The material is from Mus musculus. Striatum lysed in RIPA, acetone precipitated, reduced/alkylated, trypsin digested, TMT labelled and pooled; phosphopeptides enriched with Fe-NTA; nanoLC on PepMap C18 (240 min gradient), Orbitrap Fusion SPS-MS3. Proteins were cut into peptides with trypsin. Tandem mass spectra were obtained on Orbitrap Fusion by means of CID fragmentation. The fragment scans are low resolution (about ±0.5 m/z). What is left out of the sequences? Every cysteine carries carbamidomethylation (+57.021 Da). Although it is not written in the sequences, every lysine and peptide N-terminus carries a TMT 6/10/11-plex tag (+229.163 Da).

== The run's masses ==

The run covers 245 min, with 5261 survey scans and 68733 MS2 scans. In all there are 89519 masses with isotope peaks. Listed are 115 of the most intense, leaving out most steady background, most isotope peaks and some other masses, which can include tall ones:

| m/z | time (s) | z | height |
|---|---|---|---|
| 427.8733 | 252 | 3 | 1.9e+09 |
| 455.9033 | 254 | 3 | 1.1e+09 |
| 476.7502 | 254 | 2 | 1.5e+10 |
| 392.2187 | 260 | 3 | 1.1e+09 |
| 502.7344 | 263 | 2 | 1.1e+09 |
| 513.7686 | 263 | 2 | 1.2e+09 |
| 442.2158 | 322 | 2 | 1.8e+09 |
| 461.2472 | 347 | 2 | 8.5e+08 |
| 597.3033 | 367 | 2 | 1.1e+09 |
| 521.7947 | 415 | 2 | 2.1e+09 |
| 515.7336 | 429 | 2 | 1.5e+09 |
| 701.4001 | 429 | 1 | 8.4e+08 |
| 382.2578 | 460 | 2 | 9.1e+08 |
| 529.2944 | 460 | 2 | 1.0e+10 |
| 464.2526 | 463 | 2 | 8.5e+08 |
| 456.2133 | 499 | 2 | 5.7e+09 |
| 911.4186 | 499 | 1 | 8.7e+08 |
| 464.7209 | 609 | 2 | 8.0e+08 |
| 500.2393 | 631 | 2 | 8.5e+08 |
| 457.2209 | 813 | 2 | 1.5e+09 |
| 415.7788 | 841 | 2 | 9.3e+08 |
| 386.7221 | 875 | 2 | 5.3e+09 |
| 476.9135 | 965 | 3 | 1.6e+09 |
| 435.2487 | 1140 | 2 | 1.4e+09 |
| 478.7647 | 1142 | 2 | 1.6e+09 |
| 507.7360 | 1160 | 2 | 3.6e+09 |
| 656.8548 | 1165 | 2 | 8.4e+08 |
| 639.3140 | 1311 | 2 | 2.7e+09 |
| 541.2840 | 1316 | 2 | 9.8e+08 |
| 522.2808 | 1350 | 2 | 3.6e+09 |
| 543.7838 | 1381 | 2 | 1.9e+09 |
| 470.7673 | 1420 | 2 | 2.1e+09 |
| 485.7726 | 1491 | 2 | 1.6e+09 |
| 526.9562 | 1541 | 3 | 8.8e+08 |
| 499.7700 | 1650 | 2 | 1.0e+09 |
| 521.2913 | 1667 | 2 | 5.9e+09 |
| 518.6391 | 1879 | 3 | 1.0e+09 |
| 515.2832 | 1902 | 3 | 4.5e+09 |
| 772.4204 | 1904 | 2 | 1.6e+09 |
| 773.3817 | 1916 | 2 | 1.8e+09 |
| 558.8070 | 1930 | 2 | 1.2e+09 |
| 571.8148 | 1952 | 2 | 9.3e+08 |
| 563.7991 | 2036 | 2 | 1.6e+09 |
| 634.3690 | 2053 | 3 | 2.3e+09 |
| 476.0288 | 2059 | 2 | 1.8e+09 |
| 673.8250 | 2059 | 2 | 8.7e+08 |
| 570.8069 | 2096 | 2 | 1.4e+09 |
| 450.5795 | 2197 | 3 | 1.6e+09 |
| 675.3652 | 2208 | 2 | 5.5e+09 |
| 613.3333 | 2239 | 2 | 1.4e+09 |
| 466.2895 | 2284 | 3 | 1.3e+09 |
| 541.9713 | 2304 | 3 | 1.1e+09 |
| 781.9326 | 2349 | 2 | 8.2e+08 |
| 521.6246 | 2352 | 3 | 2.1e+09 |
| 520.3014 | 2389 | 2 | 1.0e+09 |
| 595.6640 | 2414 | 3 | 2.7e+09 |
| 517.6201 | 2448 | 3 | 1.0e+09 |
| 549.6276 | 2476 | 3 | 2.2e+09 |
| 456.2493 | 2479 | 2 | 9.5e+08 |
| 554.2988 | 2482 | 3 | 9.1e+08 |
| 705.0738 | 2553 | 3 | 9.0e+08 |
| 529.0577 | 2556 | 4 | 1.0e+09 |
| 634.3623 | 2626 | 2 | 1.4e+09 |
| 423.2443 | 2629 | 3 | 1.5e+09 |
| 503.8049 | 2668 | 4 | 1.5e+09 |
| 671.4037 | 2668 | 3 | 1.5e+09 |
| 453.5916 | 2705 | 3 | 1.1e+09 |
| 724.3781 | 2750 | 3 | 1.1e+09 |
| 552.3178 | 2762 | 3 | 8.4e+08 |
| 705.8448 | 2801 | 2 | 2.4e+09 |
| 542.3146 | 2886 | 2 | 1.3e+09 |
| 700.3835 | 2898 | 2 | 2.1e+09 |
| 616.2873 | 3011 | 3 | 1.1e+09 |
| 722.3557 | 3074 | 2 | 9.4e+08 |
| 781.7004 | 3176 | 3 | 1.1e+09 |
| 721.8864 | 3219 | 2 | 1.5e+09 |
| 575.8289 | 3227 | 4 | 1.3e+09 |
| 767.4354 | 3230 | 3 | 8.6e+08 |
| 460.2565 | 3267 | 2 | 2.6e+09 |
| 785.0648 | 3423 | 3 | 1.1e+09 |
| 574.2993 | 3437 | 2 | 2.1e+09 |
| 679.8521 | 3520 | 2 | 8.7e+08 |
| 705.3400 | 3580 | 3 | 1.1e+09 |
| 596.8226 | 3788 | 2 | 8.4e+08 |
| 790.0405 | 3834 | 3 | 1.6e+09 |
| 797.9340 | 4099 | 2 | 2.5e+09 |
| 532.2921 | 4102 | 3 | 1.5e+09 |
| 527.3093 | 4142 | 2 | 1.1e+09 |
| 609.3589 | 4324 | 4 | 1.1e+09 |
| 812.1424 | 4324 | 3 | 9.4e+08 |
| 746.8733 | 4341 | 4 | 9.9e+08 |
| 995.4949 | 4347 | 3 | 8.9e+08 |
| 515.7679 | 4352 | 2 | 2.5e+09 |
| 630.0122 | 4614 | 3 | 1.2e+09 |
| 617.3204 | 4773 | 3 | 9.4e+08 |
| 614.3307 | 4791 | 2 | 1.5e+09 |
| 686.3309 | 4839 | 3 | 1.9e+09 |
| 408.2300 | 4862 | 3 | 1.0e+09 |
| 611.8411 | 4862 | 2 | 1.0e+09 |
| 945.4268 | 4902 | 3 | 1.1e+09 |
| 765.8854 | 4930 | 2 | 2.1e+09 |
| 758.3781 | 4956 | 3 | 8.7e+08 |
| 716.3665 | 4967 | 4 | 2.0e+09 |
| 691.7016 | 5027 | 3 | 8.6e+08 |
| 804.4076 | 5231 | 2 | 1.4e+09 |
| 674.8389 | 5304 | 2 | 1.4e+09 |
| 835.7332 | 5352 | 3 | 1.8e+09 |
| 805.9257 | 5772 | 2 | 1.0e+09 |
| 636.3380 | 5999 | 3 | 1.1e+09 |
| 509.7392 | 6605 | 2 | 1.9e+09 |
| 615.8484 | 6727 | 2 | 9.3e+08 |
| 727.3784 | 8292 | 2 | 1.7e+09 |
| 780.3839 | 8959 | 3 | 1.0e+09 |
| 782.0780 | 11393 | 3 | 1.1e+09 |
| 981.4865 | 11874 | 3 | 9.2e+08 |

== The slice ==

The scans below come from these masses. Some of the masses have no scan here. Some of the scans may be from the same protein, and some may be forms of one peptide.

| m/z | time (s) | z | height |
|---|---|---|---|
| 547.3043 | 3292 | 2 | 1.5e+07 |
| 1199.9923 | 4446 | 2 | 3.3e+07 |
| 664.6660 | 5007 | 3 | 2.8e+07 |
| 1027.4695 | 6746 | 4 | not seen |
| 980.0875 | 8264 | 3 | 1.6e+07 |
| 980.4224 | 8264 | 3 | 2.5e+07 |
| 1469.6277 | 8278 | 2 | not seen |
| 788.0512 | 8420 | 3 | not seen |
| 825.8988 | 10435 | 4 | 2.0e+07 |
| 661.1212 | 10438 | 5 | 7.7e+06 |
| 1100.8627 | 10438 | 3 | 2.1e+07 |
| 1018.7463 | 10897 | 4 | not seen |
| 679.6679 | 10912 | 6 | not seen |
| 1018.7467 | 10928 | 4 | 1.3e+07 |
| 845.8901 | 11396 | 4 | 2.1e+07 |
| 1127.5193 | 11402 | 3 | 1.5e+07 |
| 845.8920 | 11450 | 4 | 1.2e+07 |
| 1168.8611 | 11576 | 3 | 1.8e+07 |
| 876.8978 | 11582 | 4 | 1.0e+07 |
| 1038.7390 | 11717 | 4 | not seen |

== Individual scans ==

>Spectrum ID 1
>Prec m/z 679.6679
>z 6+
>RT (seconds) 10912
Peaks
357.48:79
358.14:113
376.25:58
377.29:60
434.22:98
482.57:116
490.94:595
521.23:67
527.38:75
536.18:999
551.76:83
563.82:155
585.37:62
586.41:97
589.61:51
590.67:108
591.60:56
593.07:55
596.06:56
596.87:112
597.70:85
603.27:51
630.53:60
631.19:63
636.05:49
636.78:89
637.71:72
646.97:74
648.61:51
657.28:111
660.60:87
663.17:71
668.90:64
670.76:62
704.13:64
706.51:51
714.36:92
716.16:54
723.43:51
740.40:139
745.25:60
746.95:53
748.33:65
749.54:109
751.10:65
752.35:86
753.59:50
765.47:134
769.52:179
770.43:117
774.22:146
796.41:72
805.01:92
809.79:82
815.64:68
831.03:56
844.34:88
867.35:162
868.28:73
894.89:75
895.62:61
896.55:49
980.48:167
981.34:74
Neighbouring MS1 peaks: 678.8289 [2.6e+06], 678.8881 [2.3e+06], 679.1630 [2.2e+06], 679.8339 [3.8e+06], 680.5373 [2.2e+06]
Proposed sequence: SGSEYNLPAFMSLYS(+79.97)PTETPSGSSTTPSSGRPLK with an M+1 precursor [low] or SGSEYNLPAFMS(+79.97)LYSPTETPSGSSTTPSSGRPLK with an M+1 precursor [very low] or SGSEYNLPAFMSLYSPTET(+79.97)PSGSSTTPSSGRPLK with an M+1 precursor [very low] or SGSEYNLPAFMSLY(+79.97)SPTETPSGSSTTPSSGRPLK with an M+1 precursor [very low]
Too few site-determining ions to place the modification firmly.
Protein: Protein bassoon (Bsn, O88737), if the peptide is right
Fragment annotation for the leading candidate: 376.25 y1 | 490.94 b7++ | 536.18 y8++ | 586.41 y3 | 867.35 b6 | 868.28 b6 M+1 | 980.48 b7 | 981.34 b7 M+1

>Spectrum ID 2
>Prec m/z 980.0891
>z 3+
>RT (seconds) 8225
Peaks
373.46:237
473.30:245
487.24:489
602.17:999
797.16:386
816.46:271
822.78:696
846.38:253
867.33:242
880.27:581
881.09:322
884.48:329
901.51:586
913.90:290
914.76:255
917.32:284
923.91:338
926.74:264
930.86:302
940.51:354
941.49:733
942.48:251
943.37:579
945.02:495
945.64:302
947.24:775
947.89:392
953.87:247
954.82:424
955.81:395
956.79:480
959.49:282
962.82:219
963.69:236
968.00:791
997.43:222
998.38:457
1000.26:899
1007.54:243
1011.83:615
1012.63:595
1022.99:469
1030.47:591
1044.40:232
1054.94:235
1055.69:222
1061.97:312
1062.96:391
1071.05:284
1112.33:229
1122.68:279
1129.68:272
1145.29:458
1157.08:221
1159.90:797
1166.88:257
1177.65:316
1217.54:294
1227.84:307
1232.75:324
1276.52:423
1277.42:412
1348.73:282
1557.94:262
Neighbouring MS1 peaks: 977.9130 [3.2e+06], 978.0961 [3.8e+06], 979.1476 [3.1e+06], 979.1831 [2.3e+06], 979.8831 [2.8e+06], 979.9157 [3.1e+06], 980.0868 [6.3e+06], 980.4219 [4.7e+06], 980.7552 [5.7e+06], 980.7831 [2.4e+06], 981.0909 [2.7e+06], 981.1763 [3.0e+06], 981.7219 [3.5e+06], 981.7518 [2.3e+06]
Proposed sequence: SSCSEYSPS(+79.97)PSLDSEAETLDGGPTR [moderate] or SSCSEYS(+79.97)PSPSLDSEAETLDGGPTR [very low]
Too few site-determining ions to place the modification firmly.
Protein: Protein bassoon (Bsn, O88737), if the peptide is right
Fragment annotation for the leading candidate: 473.30 y9++ | 487.24 y5 | 602.17 y6 | 816.46 y8 | 822.78 y16++ | 943.37 b6 | 945.64 y9 | 947.24 prec-H3PO4+++ | 954.82 y18++ | 997.43 b16++ | 998.38 y19++ | 1030.47 b7 | 1061.97 b17++ | 1071.05 y20-H2O++ | 1112.33 b18++ | 1145.29 y11 | 1159.90 b19-H2O++ | 1177.65 b20-H3PO4++ | 1217.54 b20-H2O++ | 1232.75 y12

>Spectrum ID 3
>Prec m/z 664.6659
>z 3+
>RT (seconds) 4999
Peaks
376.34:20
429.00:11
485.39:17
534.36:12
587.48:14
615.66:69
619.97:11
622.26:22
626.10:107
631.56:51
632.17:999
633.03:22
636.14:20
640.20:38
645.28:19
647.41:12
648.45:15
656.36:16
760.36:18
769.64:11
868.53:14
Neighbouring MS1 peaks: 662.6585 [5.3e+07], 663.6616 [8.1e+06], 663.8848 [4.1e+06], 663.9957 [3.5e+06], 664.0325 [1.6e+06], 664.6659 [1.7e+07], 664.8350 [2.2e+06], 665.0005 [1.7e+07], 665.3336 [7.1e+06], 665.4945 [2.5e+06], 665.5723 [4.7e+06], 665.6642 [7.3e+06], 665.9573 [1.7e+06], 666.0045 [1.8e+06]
Proposed sequence: QAS(+79.97)SRDLGFTEDK [very low] or QASS(+79.97)RDLGFTEDK [very low]
Too few site-determining ions to place the modification firmly.
Protein: Protein bassoon (Bsn, O88737), if the peptide is right
Fragment annotation for the leading candidate: 376.34 y1 | 632.17 prec-H3PO4+++

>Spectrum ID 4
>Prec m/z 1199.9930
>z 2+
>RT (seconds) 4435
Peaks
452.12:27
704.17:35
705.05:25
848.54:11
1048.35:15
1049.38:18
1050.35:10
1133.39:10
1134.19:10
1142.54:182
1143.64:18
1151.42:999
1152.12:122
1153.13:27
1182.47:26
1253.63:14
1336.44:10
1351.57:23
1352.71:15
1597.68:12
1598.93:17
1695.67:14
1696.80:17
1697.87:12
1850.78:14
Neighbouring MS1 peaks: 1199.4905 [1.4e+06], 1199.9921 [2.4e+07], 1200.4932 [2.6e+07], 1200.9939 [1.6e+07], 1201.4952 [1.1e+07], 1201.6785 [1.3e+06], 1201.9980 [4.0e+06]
Proposed sequence: S(+79.97)QGSFEYQDTQDHDYGGR [very low] or SQGS(+79.97)FEYQDTQDHDYGGR [very low]
Too few site-determining ions to place the modification firmly.
Protein: Protein bassoon (Bsn, O88737), if the peptide is right
Fragment annotation for the leading candidate: 452.12 y4 | 704.17 y6 | 1151.42 prec-H3PO4++ | 1253.63 b9-H3PO4 | 1351.57 b9 | 1352.71 b9 M+1 | 1597.68 b12-H3PO4 | 1695.67 b12 | 1696.80 b12 M+1

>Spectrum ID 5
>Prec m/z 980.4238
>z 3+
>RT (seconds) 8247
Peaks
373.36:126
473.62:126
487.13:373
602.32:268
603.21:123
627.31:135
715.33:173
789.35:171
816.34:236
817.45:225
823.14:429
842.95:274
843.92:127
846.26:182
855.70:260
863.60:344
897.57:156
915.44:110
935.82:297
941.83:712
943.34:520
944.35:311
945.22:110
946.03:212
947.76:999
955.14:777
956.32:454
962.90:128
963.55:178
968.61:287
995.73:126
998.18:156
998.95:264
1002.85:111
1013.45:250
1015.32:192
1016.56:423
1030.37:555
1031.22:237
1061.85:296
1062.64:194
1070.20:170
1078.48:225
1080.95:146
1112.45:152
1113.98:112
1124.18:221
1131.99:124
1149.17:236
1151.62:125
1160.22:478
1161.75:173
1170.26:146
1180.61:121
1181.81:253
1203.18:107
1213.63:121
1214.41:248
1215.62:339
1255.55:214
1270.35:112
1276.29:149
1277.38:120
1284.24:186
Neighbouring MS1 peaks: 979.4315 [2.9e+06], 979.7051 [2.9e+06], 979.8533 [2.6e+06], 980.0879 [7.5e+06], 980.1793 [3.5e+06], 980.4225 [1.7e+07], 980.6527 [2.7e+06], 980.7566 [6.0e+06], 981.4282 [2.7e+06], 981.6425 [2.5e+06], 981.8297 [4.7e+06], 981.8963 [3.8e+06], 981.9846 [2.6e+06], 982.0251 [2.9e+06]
Proposed sequence: SSCSEYSPS(+79.97)PSLDSEAETLDGGPTR with an M+1 precursor [moderate] or SSCSEYSPSPS(+79.97)LDSEAETLDGGPTR with an M+1 precursor [very low] or SSCSEYSPSPSLDS(+79.97)EAETLDGGPTR with an M+1 precursor [very low]
Too few site-determining ions to place the modification firmly.
Protein: Protein bassoon (Bsn, O88737)
Fragment annotation for the leading candidate: 373.36 y3 | 487.13 y5 | 602.32 y6 | 603.21 y6 M+1 | 715.33 y7 | 816.34 y8 | 823.14 y16++ | 897.57 b14++ or y17-H2O++ | 943.34 b6 | 944.35 b6 M+1 | 947.76 prec-H3PO4+++ | 955.14 y18++ | 1016.56 y10 | 1030.37 b7 | 1031.22 b7 M+1 | 1061.85 b17++ | 1112.45 b18++ | 1160.22 b19-H2O++

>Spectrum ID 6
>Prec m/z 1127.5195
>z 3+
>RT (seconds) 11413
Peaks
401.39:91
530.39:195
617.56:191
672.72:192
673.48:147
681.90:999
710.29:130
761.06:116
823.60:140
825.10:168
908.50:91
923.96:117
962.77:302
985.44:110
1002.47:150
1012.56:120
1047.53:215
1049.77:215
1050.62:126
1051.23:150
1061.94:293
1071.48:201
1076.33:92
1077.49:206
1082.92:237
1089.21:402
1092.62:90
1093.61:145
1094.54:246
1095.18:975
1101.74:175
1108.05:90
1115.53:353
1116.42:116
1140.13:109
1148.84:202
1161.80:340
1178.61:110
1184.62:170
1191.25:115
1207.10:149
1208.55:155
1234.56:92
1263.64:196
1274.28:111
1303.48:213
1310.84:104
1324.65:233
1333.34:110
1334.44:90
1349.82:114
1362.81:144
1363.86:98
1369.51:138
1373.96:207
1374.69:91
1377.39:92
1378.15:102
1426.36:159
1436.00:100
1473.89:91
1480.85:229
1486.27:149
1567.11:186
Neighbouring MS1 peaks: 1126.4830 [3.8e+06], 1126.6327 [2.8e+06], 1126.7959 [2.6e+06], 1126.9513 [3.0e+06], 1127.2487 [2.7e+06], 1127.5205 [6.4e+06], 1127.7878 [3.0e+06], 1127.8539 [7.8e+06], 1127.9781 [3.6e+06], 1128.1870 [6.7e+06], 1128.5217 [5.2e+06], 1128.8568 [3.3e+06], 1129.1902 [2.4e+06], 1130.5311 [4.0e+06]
Proposed sequence: GYSYFTGSS(+79.97)PPLS(+79.97)PSTPSESPTFSPGK [low] or GYSYFTGSS(+79.97)PPLSPST(+79.97)PSESPTFSPGK [very low] or GYSYFTGSS(+79.97)PPLSPS(+79.97)TPSESPTFSPGK [very low] or GYSYFTGSSPPLS(+79.97)PST(+79.97)PSESPTFSPGK [very low]
Too few site-determining ions to place the modification firmly.
Protein: Protein bassoon (Bsn, O88737), if the peptide is right
Fragment annotation for the leading candidate: 530.39 y3 | 617.56 y4 | 681.90 y11++ | 962.77 y7 | 1049.77 y8 | 1050.62 y8 M+1 | 1061.94 y18++ | 1092.62 b8 | 1095.18 prec-H3PO4+++ | 1178.61 y9 | 1362.81 y11 | 1363.86 y11 M+1 | 1373.96 y24-H3PO4++ or b23-H2O++ | 1377.39 b24-H3PO4++

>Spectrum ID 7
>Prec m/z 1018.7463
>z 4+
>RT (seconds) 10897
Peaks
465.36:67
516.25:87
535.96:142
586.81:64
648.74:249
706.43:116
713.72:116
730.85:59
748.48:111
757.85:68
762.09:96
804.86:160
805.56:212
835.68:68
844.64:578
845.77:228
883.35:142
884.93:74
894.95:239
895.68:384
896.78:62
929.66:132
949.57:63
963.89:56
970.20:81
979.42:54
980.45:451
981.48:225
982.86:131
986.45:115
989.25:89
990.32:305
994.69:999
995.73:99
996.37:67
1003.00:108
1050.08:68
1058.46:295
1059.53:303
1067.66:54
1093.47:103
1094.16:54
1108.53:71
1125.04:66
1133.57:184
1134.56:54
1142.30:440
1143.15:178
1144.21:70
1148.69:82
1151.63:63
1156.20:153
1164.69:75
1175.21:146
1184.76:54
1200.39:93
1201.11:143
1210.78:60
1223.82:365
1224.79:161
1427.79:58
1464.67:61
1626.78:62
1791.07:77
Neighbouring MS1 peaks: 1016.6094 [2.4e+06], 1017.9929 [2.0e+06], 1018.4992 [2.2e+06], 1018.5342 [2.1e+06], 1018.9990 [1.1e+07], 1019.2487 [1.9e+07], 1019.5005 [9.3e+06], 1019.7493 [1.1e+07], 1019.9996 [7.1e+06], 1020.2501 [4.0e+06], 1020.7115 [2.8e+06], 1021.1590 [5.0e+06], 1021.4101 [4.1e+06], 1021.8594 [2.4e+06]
Proposed sequence: SGSEYNLPAFMSLYS(+79.97)PTETPSGSSTTPSSGRPLK [low] or SGSEYNLPAFMS(+79.97)LYSPTETPSGSSTTPSSGRPLK [very low]
Too few site-determining ions to place the modification firmly.
Protein: Protein bassoon (Bsn, O88737), if the peptide is right
Fragment annotation for the leading candidate: 535.96 y8++ | 706.43 y19+++ | 762.09 y20+++ | 844.64 y15++ | 894.95 y16++ | 980.45 b7 | 981.48 b7 M+1 | 994.69 prec-H3PO4++++ | 1058.46 y19++ | 1059.53 b8-H2O | 1093.47 b18-H3PO4++ or y20-H3PO4++ | 1142.30 y20++ | 1148.69 b9 | 1223.82 y21++ | 1626.78 b13

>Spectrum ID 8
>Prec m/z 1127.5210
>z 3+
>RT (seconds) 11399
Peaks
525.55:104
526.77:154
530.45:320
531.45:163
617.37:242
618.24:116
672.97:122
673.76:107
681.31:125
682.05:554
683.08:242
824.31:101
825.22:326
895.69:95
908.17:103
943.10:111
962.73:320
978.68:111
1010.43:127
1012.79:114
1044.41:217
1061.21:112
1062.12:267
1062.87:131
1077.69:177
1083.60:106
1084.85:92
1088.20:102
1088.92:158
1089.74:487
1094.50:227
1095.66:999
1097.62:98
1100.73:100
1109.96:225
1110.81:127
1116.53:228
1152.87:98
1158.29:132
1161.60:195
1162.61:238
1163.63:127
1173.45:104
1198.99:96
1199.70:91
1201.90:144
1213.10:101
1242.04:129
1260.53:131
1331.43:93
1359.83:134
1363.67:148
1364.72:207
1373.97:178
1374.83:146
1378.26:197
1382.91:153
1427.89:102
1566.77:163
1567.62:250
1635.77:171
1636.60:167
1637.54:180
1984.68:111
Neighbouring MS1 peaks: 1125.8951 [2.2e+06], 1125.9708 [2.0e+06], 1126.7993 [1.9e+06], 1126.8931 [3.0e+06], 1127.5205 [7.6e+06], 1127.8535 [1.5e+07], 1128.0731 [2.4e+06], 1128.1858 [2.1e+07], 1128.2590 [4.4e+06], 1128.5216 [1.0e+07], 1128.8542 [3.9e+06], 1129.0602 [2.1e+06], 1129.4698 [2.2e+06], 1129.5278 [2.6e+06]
Proposed sequence: GYSYFTGSS(+79.97)PPLS(+79.97)PSTPSESPTFSPGK [very low] or GYS(+79.97)YFTGSSPPLS(+79.97)PSTPSESPTFSPGK [very low] or GYSYFTGS(+79.97)SPPLS(+79.97)PSTPSESPTFSPGK [very low] or GYSYFT(+79.97)GSSPPLS(+79.97)PSTPSESPTFSPGK [very low]
Too few site-determining ions to place the modification firmly.
Protein: Protein bassoon (Bsn, O88737), if the peptide is right
Fragment annotation for the leading candidate: 525.55 y8++ | 530.45 y3 | 617.37 y4 | 618.24 y4 M+1 | 682.05 y11++ | 824.31 y14++ | 908.17 y15++ | 962.73 y7 | 1012.79 y18-H3PO4++ or y17++ | 1373.97 y24-H3PO4++ or b23-H2O++ | 1382.91 b23++ | 1566.77 b12 | 1635.77 b13-H3PO4 | 1636.60 b13-H3PO4 M+1

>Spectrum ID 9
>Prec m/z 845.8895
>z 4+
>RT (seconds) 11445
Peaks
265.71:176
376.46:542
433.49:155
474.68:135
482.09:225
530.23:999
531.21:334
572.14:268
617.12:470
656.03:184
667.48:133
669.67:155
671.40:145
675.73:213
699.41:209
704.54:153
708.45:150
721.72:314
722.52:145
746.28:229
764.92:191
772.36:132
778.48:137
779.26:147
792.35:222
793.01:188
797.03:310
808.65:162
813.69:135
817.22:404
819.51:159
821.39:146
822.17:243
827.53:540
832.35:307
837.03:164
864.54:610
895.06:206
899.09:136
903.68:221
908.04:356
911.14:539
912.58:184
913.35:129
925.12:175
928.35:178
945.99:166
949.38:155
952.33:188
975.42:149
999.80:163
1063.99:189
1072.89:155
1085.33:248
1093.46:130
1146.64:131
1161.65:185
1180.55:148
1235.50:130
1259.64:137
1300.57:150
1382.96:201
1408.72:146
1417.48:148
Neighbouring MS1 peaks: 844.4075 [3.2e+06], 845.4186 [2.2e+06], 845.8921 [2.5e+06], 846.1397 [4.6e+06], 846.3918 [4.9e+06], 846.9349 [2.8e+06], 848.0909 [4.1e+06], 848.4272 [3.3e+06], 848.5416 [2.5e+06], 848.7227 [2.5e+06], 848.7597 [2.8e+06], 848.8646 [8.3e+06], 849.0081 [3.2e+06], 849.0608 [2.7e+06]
Proposed sequence: GYSYFTGSS(+79.97)PPLSPSTPSES(+79.97)PTFSPGK [very low] or GYSYFTGS(+79.97)SPPLSPSTPSES(+79.97)PTFSPGK [very low] or GYS(+79.97)YFTGSSPPLSPSTPSES(+79.97)PTFSPGK [very low]
Too few site-determining ions to place the modification firmly.
Protein: Protein bassoon (Bsn, O88737), if the peptide is right
Fragment annotation for the leading candidate: 265.71 y3++ | 376.46 y1 | 433.49 y2 or y6++ | 482.09 y7++ | 530.23 y3 | 531.21 y3 M+1 | 617.12 y4 | 772.36 y12++ | 778.48 b13-H3PO4++ | 821.39 prec-H3PO4++++ | 827.53 b13++ | 864.54 y14++ | 908.04 y15++ | 1259.64 b9 | 1382.96 b23++

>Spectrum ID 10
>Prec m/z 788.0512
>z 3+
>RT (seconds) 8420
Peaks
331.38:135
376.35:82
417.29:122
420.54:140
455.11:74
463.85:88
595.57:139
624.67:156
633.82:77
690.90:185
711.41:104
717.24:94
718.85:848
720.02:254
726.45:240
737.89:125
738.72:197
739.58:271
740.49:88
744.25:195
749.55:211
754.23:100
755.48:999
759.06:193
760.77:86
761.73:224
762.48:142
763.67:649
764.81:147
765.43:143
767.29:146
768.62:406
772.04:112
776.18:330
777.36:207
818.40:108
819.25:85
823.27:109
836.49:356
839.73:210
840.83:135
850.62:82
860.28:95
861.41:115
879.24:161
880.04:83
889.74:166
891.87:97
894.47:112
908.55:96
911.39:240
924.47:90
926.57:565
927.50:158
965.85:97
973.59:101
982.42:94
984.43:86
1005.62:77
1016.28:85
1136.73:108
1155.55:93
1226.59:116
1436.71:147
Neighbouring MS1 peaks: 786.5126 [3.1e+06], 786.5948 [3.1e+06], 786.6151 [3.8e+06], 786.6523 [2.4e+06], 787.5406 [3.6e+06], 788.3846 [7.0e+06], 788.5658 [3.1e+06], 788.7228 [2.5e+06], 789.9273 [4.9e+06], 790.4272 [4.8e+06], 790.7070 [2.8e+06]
Proposed sequence: TPPSNLSPIEDAS(+79.97)PTEELR [very high]
Protein: Protein bassoon (Bsn, O88737) (or a close relative)
Fragment annotation: 331.38 b1 | 417.29 y3 | 633.82 b10++ | 690.90 b11++ | 718.85 y12++ | 726.45 b5 or b12++ | 755.48 prec-H3PO4+++ | 762.48 y13++ | 860.28 b15-H3PO4++ | 908.55 b7-H2O | 911.39 y7 | 924.47 b16-H3PO4++ | 926.57 b7 | 927.50 b7 M+1 | 973.59 b16++ | 982.42 y8 | 1005.62 b8-H2O | 1136.73 b9 | 1226.59 y10 | 1436.71 y12

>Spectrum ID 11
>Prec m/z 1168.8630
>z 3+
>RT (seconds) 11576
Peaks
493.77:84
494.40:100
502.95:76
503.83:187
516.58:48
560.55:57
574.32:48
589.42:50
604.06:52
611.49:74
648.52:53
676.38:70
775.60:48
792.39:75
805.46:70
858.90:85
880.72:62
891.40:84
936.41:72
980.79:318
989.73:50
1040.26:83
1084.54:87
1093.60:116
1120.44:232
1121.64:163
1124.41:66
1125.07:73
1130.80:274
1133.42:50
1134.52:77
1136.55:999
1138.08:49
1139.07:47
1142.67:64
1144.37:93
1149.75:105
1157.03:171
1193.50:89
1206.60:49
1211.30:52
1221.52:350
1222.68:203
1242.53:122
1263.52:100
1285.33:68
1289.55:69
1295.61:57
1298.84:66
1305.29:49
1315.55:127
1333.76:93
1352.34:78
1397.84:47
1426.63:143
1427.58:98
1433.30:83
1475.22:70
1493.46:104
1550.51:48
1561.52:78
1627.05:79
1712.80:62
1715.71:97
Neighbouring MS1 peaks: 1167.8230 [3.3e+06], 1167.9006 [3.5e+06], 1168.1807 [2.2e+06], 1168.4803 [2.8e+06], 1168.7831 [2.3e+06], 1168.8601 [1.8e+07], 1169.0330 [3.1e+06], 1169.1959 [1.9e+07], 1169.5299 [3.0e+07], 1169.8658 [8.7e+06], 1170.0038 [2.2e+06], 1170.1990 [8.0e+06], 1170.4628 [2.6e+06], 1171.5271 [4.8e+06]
Proposed sequence: SGSEYNLPAFMSLYS(+79.97)PTETPSGSSTTPSSGR [moderate] or SGSEYNLPAFMSLYSPT(+79.97)ETPSGSSTTPSSGR [very low]
Too few site-determining ions to place the modification firmly.
Protein: Protein bassoon (Bsn, O88737), if the peptide is right
Fragment annotation for the leading candidate: 611.49 y13++ | 792.39 y8 | 891.40 y18-H3PO4++ | 936.41 y10 | 1040.26 y20++ | 1093.60 b18-H3PO4++ | 1120.44 y12 | 1121.64 y12 M+1 | 1133.42 b18-H2O++ | 1136.55 prec-H3PO4+++ | 1142.67 b18++ | 1144.37 b19-H3PO4++ | 1193.50 b19++ | 1221.52 y13 | 1222.68 y13 M+1 | 1263.52 y24++ | 1295.61 b10 | 1426.63 b11 | 1427.58 b11 M+1 | 1715.71 y17

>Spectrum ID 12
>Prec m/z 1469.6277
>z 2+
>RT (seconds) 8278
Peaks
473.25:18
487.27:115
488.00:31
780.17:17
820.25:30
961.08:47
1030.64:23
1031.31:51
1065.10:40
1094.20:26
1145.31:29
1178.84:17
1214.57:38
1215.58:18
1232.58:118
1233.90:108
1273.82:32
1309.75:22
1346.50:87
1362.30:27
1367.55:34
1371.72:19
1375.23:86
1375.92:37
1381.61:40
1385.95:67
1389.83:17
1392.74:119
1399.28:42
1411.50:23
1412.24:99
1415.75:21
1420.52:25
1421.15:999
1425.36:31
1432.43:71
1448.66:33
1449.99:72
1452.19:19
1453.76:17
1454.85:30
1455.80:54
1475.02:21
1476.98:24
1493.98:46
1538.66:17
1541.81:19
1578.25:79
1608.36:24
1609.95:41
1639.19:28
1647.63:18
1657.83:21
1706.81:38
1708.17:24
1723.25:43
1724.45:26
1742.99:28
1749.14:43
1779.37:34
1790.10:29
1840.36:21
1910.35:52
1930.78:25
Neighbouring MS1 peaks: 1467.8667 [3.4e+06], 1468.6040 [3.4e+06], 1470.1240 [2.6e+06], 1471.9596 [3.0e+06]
Proposed sequence: SSCSEYSPSPS(+79.97)LDSEAETLDGGPTR [low] or SSCSEYSPS(+79.97)PSLDSEAETLDGGPTR [very low] or SSCSEYS(+79.97)PSPSLDSEAETLDGGPTR [very low]
Too few site-determining ions to place the modification firmly.
Protein: Protein bassoon (Bsn, O88737)
Fragment annotation for the leading candidate: 487.27 y5 | 1030.64 b7 | 1232.58 y12

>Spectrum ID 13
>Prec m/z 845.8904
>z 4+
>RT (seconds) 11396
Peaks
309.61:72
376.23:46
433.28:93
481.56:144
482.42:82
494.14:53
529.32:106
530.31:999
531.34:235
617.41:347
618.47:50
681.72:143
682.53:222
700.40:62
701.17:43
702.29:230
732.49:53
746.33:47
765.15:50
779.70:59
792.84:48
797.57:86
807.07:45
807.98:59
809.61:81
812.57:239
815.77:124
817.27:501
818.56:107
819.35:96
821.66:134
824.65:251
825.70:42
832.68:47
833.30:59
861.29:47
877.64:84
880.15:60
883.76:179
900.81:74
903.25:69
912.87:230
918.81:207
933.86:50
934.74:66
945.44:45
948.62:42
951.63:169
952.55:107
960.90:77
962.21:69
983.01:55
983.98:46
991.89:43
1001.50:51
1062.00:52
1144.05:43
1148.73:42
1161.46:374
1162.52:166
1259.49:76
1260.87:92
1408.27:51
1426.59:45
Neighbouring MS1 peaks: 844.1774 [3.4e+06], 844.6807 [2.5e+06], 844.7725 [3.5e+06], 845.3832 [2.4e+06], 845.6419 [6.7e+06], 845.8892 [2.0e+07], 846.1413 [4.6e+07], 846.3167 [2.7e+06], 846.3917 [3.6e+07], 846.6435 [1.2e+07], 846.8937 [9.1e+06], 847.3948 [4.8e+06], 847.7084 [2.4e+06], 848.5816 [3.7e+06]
Proposed sequence: GYSYFTGSS(+79.97)PPLS(+79.97)PSTPSESPTFSPGK [very low] or GYSYFTGS(+79.97)SPPLS(+79.97)PSTPSESPTFSPGK [very low] or GYSYFT(+79.97)GSSPPLS(+79.97)PSTPSESPTFSPGK [very low] or GYS(+79.97)YFTGSSPPLS(+79.97)PSTPSESPTFSPGK [very low]
Too few site-determining ions to place the modification firmly.
Protein: Protein bassoon (Bsn, O88737), if the peptide is right
Fragment annotation for the leading candidate: 376.23 y1 | 433.28 y2 | 530.31 y3 | 531.34 y3 M+1 | 617.41 y4 | 618.47 y4 M+1 | 681.72 y11++ | 700.40 b4 | 732.49 y12++ | 746.33 y5-H2O | 818.56 b13-H3PO4++ | 821.66 prec-H3PO4++++ | 824.65 y14++ | 945.44 y7-NH3 | 948.62 b6 | 960.90 b16-H3PO4++ | 1161.46 b9-H3PO4 or b20-H3PO4++ | 1259.49 b9

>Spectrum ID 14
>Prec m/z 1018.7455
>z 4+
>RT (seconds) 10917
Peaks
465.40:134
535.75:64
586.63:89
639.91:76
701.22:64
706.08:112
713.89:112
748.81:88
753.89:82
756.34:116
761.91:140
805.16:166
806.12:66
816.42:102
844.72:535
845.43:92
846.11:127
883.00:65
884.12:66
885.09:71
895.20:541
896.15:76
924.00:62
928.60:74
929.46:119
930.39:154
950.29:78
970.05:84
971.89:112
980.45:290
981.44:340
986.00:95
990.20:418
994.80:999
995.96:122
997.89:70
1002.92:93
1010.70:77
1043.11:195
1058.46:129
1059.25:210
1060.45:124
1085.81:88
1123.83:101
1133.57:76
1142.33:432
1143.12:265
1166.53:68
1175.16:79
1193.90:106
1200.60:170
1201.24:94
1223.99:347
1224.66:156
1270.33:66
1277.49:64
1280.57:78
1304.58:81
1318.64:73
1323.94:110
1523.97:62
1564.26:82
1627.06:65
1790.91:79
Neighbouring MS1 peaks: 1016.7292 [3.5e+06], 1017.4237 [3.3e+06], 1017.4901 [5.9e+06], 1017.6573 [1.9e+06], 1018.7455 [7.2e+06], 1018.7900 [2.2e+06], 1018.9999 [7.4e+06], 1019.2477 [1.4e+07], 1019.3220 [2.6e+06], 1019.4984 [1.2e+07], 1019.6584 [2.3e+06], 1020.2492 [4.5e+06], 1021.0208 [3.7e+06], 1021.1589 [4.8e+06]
Proposed sequence: SGSEYNLPAFMSLYS(+79.97)PTETPSGSSTTPSSGRPLK [very low] or S(+79.97)GSEYNLPAFMSLYSPTETPSGSSTTPSSGRPLK [very low] or SGSEYNLPAFMSLY(+79.97)SPTETPSGSSTTPSSGRPLK [very low] or SGS(+79.97)EYNLPAFMSLYSPTETPSGSSTTPSSGRPLK [very low]
Too few site-determining ions to place the modification firmly.
Protein: Protein bassoon (Bsn, O88737), if the peptide is right
Fragment annotation for the leading candidate: 535.75 y8++ | 586.63 y9++ or y3 | 706.08 y19+++ | 713.89 b11++ | 761.91 y20+++ | 816.42 y21+++ | 844.72 y15++ | 883.00 y23+++ | 895.20 y16++ | 980.45 b7 | 1058.46 y19++ | 1142.33 y20++ | 1223.99 y21++ | 1277.49 b10-H2O | 1280.57 y22++ | 1304.58 b22-H2O++ | 1323.94 y23++

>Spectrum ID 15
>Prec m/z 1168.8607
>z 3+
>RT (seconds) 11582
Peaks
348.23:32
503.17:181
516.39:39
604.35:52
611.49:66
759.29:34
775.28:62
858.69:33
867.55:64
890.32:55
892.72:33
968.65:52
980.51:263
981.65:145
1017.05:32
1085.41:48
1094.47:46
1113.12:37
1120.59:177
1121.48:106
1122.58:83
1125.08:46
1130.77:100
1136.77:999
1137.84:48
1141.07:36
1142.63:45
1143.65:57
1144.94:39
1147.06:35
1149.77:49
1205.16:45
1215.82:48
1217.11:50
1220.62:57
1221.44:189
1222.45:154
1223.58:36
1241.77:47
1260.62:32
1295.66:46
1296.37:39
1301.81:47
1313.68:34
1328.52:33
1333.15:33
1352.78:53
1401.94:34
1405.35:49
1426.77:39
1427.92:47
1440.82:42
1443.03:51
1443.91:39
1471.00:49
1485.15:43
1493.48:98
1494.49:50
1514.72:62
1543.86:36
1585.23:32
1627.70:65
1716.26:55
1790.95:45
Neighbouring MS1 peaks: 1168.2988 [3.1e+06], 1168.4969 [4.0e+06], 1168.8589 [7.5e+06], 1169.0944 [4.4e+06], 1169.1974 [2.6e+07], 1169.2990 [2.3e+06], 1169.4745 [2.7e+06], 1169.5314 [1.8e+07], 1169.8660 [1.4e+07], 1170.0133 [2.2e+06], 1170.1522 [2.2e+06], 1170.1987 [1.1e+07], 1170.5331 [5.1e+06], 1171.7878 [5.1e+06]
Proposed sequence: SGSEYNLPAFMSLYS(+79.97)PTETPSGSSTTPSSGR [moderate] or SGSEYNLPAFMS(+79.97)LYSPTETPSGSSTTPSSGR [very low]
Too few site-determining ions to place the modification firmly.
Protein: Protein bassoon (Bsn, O88737), if the peptide is right
Fragment annotation for the leading candidate: 503.17 y5 | 604.35 y6 | 611.49 y13++ | 867.55 b6 | 980.51 b7 | 981.65 b7 M+1 | 1120.59 y12 | 1121.48 y12 M+1 | 1142.63 b18++ | 1221.44 y13 | 1222.45 y13 M+1 | 1241.77 b20++ | 1295.66 b10 | 1313.68 b22++ | 1426.77 b11

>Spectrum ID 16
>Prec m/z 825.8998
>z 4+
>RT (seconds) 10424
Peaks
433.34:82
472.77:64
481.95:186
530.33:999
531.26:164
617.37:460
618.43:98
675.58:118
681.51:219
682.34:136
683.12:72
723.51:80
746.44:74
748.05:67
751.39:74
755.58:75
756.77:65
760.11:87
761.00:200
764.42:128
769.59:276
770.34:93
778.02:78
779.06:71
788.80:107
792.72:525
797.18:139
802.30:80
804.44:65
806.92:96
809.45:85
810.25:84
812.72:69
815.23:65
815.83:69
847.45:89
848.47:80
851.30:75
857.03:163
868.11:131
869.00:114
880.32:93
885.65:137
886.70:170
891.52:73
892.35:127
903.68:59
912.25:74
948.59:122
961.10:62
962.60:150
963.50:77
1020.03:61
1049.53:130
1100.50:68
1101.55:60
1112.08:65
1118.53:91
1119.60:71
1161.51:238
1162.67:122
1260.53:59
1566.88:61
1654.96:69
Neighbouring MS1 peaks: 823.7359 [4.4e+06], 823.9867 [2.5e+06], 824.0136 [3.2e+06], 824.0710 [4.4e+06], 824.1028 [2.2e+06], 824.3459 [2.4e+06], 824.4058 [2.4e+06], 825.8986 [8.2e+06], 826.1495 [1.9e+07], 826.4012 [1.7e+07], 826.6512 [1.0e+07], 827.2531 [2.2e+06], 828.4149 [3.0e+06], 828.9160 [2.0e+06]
Proposed sequence: GYSYFTGSSPPLSPST(+79.97)PSESPTFSPGK [very low] or GYSYFTGSS(+79.97)PPLSPSTPSESPTFSPGK [very low] or GYSYFTGSSPPLS(+79.97)PSTPSESPTFSPGK [very low] or GYSYFTGS(+79.97)SPPLSPSTPSESPTFSPGK [very low]
Too few site-determining ions to place the modification firmly.
Protein: Protein bassoon (Bsn, O88737), if the peptide is right
Fragment annotation for the leading candidate: 433.34 y2 or y6++ | 481.95 y7++ | 530.33 y3 | 531.26 y3 M+1 | 617.37 y4 | 618.43 y4 M+1 | 723.51 y12-H3PO4++ | 746.44 y5-H2O | 764.42 y5 | 806.92 y13-H2O++ | 815.83 y13++ | 847.45 b5 | 948.59 b6 | 961.10 b16-H2O++ | 962.60 y7 | 963.50 y7 M+1 | 1049.53 y8

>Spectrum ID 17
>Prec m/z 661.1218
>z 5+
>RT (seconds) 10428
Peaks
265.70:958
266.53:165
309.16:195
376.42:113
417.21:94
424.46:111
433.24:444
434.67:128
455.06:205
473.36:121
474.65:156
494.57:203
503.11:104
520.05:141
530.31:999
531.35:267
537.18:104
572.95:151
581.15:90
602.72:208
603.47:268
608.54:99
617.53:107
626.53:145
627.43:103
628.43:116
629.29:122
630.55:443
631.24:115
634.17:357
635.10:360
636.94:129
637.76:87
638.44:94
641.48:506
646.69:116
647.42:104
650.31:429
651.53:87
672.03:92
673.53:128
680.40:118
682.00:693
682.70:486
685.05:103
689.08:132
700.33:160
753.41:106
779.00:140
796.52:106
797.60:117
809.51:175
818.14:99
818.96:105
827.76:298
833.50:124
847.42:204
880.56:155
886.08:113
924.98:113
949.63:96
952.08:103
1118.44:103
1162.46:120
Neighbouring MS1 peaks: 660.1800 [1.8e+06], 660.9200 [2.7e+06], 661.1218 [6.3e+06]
Proposed sequence: GYSYFTGSS(+79.97)PPLSPSTPSESPTFSPGK with an M+1 precursor [very low] or GYSYFTGSSPPLS(+79.97)PSTPSESPTFSPGK with an M+1 precursor [very low] or GYSYFTGSSPPLSPSTPSES(+79.97)PTFSPGK with an M+1 precursor [very low] or GYSYFTGS(+79.97)SPPLSPSTPSESPTFSPGK with an M+1 precursor [very low]
Too few site-determining ions to place the modification firmly.
Protein: Protein bassoon (Bsn, O88737), if the peptide is right
Fragment annotation for the leading candidate: 265.70 y3++ | 376.42 y1 | 433.24 y2 | 530.31 y3 | 531.35 y3 M+1 | 537.18 b3 | 617.53 y4 | 641.48 prec-H3PO4^5 | 682.00 y11++ | 700.33 b4 | 847.42 b5

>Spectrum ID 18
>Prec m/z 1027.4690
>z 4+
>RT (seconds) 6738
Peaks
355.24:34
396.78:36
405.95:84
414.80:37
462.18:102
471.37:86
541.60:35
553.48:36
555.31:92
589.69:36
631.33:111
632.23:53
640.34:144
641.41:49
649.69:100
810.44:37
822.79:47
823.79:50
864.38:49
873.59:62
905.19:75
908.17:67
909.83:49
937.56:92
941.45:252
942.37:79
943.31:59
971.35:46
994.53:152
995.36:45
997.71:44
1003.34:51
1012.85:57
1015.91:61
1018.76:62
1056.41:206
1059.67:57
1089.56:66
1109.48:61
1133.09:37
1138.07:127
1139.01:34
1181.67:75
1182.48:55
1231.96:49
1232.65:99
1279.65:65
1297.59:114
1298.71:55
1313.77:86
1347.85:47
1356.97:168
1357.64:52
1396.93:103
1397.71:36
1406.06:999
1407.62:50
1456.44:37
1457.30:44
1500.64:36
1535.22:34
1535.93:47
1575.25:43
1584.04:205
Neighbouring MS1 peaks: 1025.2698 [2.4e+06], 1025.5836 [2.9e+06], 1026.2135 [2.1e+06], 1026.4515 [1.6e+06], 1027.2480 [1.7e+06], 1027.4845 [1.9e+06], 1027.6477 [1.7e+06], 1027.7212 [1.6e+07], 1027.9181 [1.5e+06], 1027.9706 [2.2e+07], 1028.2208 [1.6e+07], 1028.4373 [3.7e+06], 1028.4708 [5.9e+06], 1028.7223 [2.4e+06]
Proposed sequence: GEHSSTLPASTPSYTSGTSPTSLSSLEEDSDSS(+79.97)PSRR [low] or GEHSSTLPASTPSYTSGTSPTSLSSLEEDSDSSPS(+79.97)RR [very low] or GEHSSTLPASTPSYTSGTSPTSLSSLEEDSDS(+79.97)SPSRR [very low] or GEHSSTLPASTPSYTSGTSPTSLSSLEEDS(+79.97)DSSPSRR [very low]
Too few site-determining ions to place the modification firmly.
Protein: Protein bassoon (Bsn, O88737)
Fragment annotation for the leading candidate: 414.80 b6++ | 462.18 b7-H2O++ | 471.37 b7++ | 555.31 b9++ | 640.34 b4 | 641.41 b4 M+1 | 649.69 b11++ | 810.44 b6-H2O | 823.79 y15-H3PO4++ | 937.56 y26+++ | 941.45 b7 | 942.37 b7 M+1 | 971.35 y8 | 1056.41 y30+++ | 1138.07 y21++ | 1181.67 y22++ | 1231.96 y23++ | 1279.65 b11-H2O | 1297.59 b11 | 1298.71 b11 M+1 | 1313.77 y24++ | 1356.97 y25++ or y26-H3PO4++ | 1396.93 y26-H2O++ or y26-NH3++ | 1406.06 y26++ | 1584.04 y30++

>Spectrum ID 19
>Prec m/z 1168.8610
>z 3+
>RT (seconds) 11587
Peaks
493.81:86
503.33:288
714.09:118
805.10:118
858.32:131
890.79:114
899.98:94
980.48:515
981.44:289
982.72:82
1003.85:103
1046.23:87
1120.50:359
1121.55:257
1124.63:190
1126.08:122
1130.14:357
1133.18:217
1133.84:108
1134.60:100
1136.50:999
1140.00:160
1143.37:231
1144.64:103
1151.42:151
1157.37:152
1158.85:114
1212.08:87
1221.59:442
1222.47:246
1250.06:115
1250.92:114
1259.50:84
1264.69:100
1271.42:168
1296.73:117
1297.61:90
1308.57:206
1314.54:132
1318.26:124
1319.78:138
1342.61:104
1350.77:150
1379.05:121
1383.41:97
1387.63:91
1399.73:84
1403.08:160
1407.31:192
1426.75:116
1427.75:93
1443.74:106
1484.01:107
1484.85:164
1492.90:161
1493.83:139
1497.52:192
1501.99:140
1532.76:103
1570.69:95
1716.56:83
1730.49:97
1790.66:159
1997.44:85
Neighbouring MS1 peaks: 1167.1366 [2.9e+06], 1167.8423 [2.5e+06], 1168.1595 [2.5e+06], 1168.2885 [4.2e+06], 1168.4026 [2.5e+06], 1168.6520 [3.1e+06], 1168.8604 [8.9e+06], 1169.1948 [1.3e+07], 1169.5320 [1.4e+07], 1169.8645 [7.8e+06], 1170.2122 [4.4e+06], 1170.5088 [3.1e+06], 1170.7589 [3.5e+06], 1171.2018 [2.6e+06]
Proposed sequence: SGSEYNLPAFMSLYS(+79.97)PTETPSGSSTTPSSGR [moderate] or SGSEYNLPAFMS(+79.97)LYSPTETPSGSSTTPSSGR [very low] or SGSEYNLPAFMSLYSPT(+79.97)ETPSGSSTTPSSGR [very low]
Too few site-determining ions to place the modification firmly.
Protein: Protein bassoon (Bsn, O88737)
Fragment annotation for the leading candidate: 503.33 y5 | 858.32 y17++ | 980.48 b7 | 981.44 b7 M+1 | 1120.50 y12 | 1121.55 y12 M+1 | 1130.14 y22-H3PO4++ | 1136.50 prec-H3PO4+++ | 1221.59 y13 | 1222.47 y13 M+1 | 1264.69 b22-H3PO4++ | 1319.78 y25++ | 1350.77 y14 | 1426.75 b11 | 1427.75 b11 M+1 | 1492.90 b26-H2O++ | 1501.99 b26++

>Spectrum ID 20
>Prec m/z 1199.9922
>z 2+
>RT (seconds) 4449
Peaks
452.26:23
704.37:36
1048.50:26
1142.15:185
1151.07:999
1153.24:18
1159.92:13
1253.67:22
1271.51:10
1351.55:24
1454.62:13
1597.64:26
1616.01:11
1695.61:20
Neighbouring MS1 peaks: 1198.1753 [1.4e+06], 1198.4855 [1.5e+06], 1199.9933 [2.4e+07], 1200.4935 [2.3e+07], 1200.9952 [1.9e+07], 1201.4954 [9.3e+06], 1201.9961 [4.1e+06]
Proposed sequence: S(+79.97)QGSFEYQDTQDHDYGGR [very low] or SQGS(+79.97)FEYQDTQDHDYGGR [very low]
Too few site-determining ions to place the modification firmly.
Protein: Protein bassoon (Bsn, O88737), if the peptide is right
Fragment annotation for the leading candidate: 452.26 y4 | 704.37 y6 | 1048.50 y9 | 1151.07 prec-H3PO4++ | 1253.67 b9-H3PO4 | 1351.55 b9 | 1454.62 y12 | 1597.64 b12-H3PO4 | 1695.61 b12

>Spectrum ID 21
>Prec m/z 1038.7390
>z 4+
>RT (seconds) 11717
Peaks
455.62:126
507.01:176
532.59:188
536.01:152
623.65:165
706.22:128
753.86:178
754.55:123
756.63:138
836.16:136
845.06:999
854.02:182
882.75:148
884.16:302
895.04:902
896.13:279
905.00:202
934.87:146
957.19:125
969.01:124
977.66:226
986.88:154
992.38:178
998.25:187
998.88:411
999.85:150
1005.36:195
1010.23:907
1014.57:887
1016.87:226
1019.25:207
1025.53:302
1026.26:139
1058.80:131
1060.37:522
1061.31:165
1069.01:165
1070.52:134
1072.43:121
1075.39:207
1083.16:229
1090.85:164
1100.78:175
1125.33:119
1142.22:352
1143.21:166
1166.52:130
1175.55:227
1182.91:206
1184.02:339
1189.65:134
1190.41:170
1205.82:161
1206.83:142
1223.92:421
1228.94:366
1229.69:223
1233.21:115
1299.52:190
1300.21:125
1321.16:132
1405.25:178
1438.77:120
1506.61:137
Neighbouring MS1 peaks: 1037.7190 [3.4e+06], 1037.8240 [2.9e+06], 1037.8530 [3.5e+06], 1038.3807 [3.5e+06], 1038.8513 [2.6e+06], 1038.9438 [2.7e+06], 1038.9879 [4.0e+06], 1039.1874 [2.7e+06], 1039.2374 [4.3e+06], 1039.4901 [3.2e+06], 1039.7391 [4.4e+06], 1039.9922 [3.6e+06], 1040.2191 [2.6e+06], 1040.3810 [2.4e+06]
Proposed sequence: SGSEY(+79.97)NLPAFMSLYS(+79.97)PTETPSGSSTTPSSGRPLK [low] or SGS(+79.97)EYNLPAFMSLYS(+79.97)PTETPSGSSTTPSSGRPLK [very low] or S(+79.97)GSEYNLPAFMSLYS(+79.97)PTETPSGSSTTPSSGRPLK [very low]
Too few site-determining ions to place the modification firmly.
Protein: Protein bassoon (Bsn, O88737), if the peptide is right
Fragment annotation for the leading candidate: 536.01 y8++ | 706.22 y19+++ | 854.02 y22+++ or b13++ | 895.04 y16++ | 1010.23 y18++ | 1014.57 prec-H3PO4++++ | 1058.80 y19++ | 1060.37 b7 | 1061.31 b7 M+1 | 1069.01 b17-H3PO4++ | 1070.52 y8 | 1142.22 y20++ | 1184.02 b19-H3PO4++ | 1223.92 y21++ | 1233.21 b19++ | 1506.61 b11

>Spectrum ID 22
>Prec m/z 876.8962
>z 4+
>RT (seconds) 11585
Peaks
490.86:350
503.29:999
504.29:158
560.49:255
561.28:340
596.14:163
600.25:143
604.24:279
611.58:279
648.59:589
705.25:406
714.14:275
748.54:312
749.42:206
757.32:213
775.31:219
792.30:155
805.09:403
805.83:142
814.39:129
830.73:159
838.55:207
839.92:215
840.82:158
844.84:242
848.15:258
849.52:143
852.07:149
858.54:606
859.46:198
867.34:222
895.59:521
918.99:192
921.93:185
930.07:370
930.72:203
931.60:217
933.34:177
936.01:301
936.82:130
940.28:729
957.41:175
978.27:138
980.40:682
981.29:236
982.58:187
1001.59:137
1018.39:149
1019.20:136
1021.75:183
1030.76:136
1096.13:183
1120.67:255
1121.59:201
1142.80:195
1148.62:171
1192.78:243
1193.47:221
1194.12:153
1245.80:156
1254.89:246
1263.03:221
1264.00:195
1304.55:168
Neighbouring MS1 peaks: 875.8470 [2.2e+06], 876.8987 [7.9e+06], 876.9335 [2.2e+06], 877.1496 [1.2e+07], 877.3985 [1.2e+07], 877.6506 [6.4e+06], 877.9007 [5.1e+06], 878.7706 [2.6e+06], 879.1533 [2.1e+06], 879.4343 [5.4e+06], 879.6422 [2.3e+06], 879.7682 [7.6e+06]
Proposed sequence: SGSEYNLPAFMSLYS(+79.97)PTETPSGSSTTPSSGR [low] or SGSEYNLPAFMSLYSPTET(+79.97)PSGSSTTPSSGR [very low] or SGSEYNLPAFMSLYSPT(+79.97)ETPSGSSTTPSSGR [very low]
Too few site-determining ions to place the modification firmly.
Protein: Protein bassoon (Bsn, O88737), if the peptide is right
Fragment annotation for the leading candidate: 490.86 b7++ | 503.29 y5 | 504.29 y5 M+1 | 604.24 y6 | 705.25 y7 | 775.31 y8-NH3 or y16++ | 792.30 y8 | 858.54 y17++ | 867.34 b6 | 930.07 b15-H3PO4++ | 940.28 y18++ | 980.40 b7 | 981.29 b7 M+1 | 1018.39 b16-H2O++ | 1148.62 b9 | 1193.47 b19++ | 1263.03 y24++ | 1304.55 b22-H2O++

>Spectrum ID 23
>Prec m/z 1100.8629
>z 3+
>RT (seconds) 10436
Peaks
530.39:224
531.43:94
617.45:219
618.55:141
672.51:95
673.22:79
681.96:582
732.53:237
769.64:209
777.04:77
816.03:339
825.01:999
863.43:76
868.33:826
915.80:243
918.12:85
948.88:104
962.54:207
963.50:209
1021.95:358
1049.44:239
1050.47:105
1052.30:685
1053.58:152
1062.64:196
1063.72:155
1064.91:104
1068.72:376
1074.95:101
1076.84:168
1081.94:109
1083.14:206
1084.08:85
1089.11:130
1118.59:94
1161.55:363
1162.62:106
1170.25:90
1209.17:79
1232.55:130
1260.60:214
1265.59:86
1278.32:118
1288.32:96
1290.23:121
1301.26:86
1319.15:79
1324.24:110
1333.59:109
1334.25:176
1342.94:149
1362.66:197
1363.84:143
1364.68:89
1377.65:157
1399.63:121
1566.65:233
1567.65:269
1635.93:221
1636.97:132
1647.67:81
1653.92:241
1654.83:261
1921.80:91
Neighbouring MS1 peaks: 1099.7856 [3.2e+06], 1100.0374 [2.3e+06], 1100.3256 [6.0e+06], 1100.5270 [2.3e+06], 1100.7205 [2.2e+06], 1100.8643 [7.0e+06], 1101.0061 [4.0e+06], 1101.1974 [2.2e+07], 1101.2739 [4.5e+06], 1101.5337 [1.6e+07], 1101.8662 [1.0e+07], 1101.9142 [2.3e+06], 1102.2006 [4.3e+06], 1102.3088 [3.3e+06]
Proposed sequence: GYSYFTGSS(+79.97)PPLSPSTPSESPTFSPGK [very low] or GYSYFTGS(+79.97)SPPLSPSTPSESPTFSPGK [very low] or GYSYFT(+79.97)GSSPPLSPSTPSESPTFSPGK [very low] or GYS(+79.97)YFTGSSPPLSPSTPSESPTFSPGK [very low]
Too few site-determining ions to place the modification firmly.
Protein: Protein bassoon (Bsn, O88737), if the peptide is right
Fragment annotation for the leading candidate: 530.39 y3 | 531.43 y3 M+1 | 617.45 y4 | 681.96 y11++ | 732.53 y12++ | 868.33 y15++ | 962.54 y7 | 1021.95 y18++ | 1049.44 y8 | 1050.47 y8 M+1 | 1170.25 b20++ | 1265.59 y10 | 1301.26 y23++ | 1333.59 b23-H2O++ or y24-H3PO4++ | 1342.94 b23++ | 1362.66 y11 | 1363.84 y11 M+1 | 1566.65 b12 | 1567.65 b12 M+1 | 1647.67 y14 | 1653.92 b13 | 1654.83 b13 M+1

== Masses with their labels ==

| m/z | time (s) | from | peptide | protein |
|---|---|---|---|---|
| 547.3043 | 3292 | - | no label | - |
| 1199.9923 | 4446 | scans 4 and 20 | S(+79.97)QGSFEYQDTQDHDYGGR (only a guess) | Bsn, if the peptide is right |
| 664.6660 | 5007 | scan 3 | QAS(+79.97)SRDLGFTEDK (only a guess) | Bsn, if the peptide is right |
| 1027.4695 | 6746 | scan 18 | GEHSSTLPASTPSYTSGTSPTSLSSLEEDSDSS(+79.97)PSRR (site uncertain) | Bsn |
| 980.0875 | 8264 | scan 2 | SSCSEYSPS(+79.97)PSLDSEAETLDGGPTR (uncertain) | Bsn, if the peptide is right |
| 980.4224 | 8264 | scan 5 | SSCSEYSPS(+79.97)PSLDSEAETLDGGPTR with an M+1 precursor (site uncertain) | Bsn |
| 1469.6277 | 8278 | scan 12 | SSCSEYSPSPS(+79.97)LDSEAETLDGGPTR (site uncertain) | Bsn |
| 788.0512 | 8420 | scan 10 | TPPSNLSPIEDAS(+79.97)PTEELR | Bsn (or a close relative) |
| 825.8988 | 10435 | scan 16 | GYSYFTGSSPPLSPST(+79.97)PSESPTFSPGK (only a guess) | Bsn, if the peptide is right |
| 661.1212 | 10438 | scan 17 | GYSYFTGSS(+79.97)PPLSPSTPSESPTFSPGK with an M+1 precursor (only a guess) | Bsn, if the peptide is right |
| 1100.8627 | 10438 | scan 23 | GYSYFTGSS(+79.97)PPLSPSTPSESPTFSPGK (only a guess) | Bsn, if the peptide is right |
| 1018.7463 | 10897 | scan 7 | SGSEYNLPAFMSLYS(+79.97)PTETPSGSSTTPSSGRPLK (only a guess) | Bsn, if the peptide is right |
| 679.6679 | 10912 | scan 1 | SGSEYNLPAFMSLYS(+79.97)PTETPSGSSTTPSSGRPLK with an M+1 precursor (only a guess) | Bsn, if the peptide is right |
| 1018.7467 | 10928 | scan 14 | SGSEYNLPAFMSLYS(+79.97)PTETPSGSSTTPSSGRPLK (only a guess) | Bsn, if the peptide is right |
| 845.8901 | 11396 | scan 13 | GYSYFTGSS(+79.97)PPLS(+79.97)PSTPSESPTFSPGK (only a guess) | Bsn, if the peptide is right |
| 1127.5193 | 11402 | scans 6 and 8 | GYSYFTGSS(+79.97)PPLS(+79.97)PSTPSESPTFSPGK (only a guess) | Bsn, if the peptide is right |
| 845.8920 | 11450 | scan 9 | GYSYFTGSS(+79.97)PPLSPSTPSES(+79.97)PTFSPGK (only a guess) | Bsn, if the peptide is right |
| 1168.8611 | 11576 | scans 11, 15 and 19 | SGSEYNLPAFMSLYS(+79.97)PTETPSGSSTTPSSGR (uncertain) | Bsn, if the peptide is right |
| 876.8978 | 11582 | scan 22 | SGSEYNLPAFMSLYS(+79.97)PTETPSGSSTTPSSGR (uncertain) | Bsn, if the peptide is right |
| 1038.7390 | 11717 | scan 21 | SGSEY(+79.97)NLPAFMSLYS(+79.97)PTETPSGSSTTPSSGRPLK (only a guess) | Bsn, if the peptide is right |

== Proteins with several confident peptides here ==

- Scans 5, 10, 12, 18 and 19: 4 peptides of Protein bassoon (Bsn, O88737). These scans cover residues 987-1023, 1102-1120, 1131-1155 and 1159-1189 of its 3942 residues. 1 of the peptides could also come from a close relative. Scans 1, 2, 3, 4, 6, 7, 8, 9, 11, 13, 14, 15, 16, 17, 20, 21, 22 and 23 may belong here too.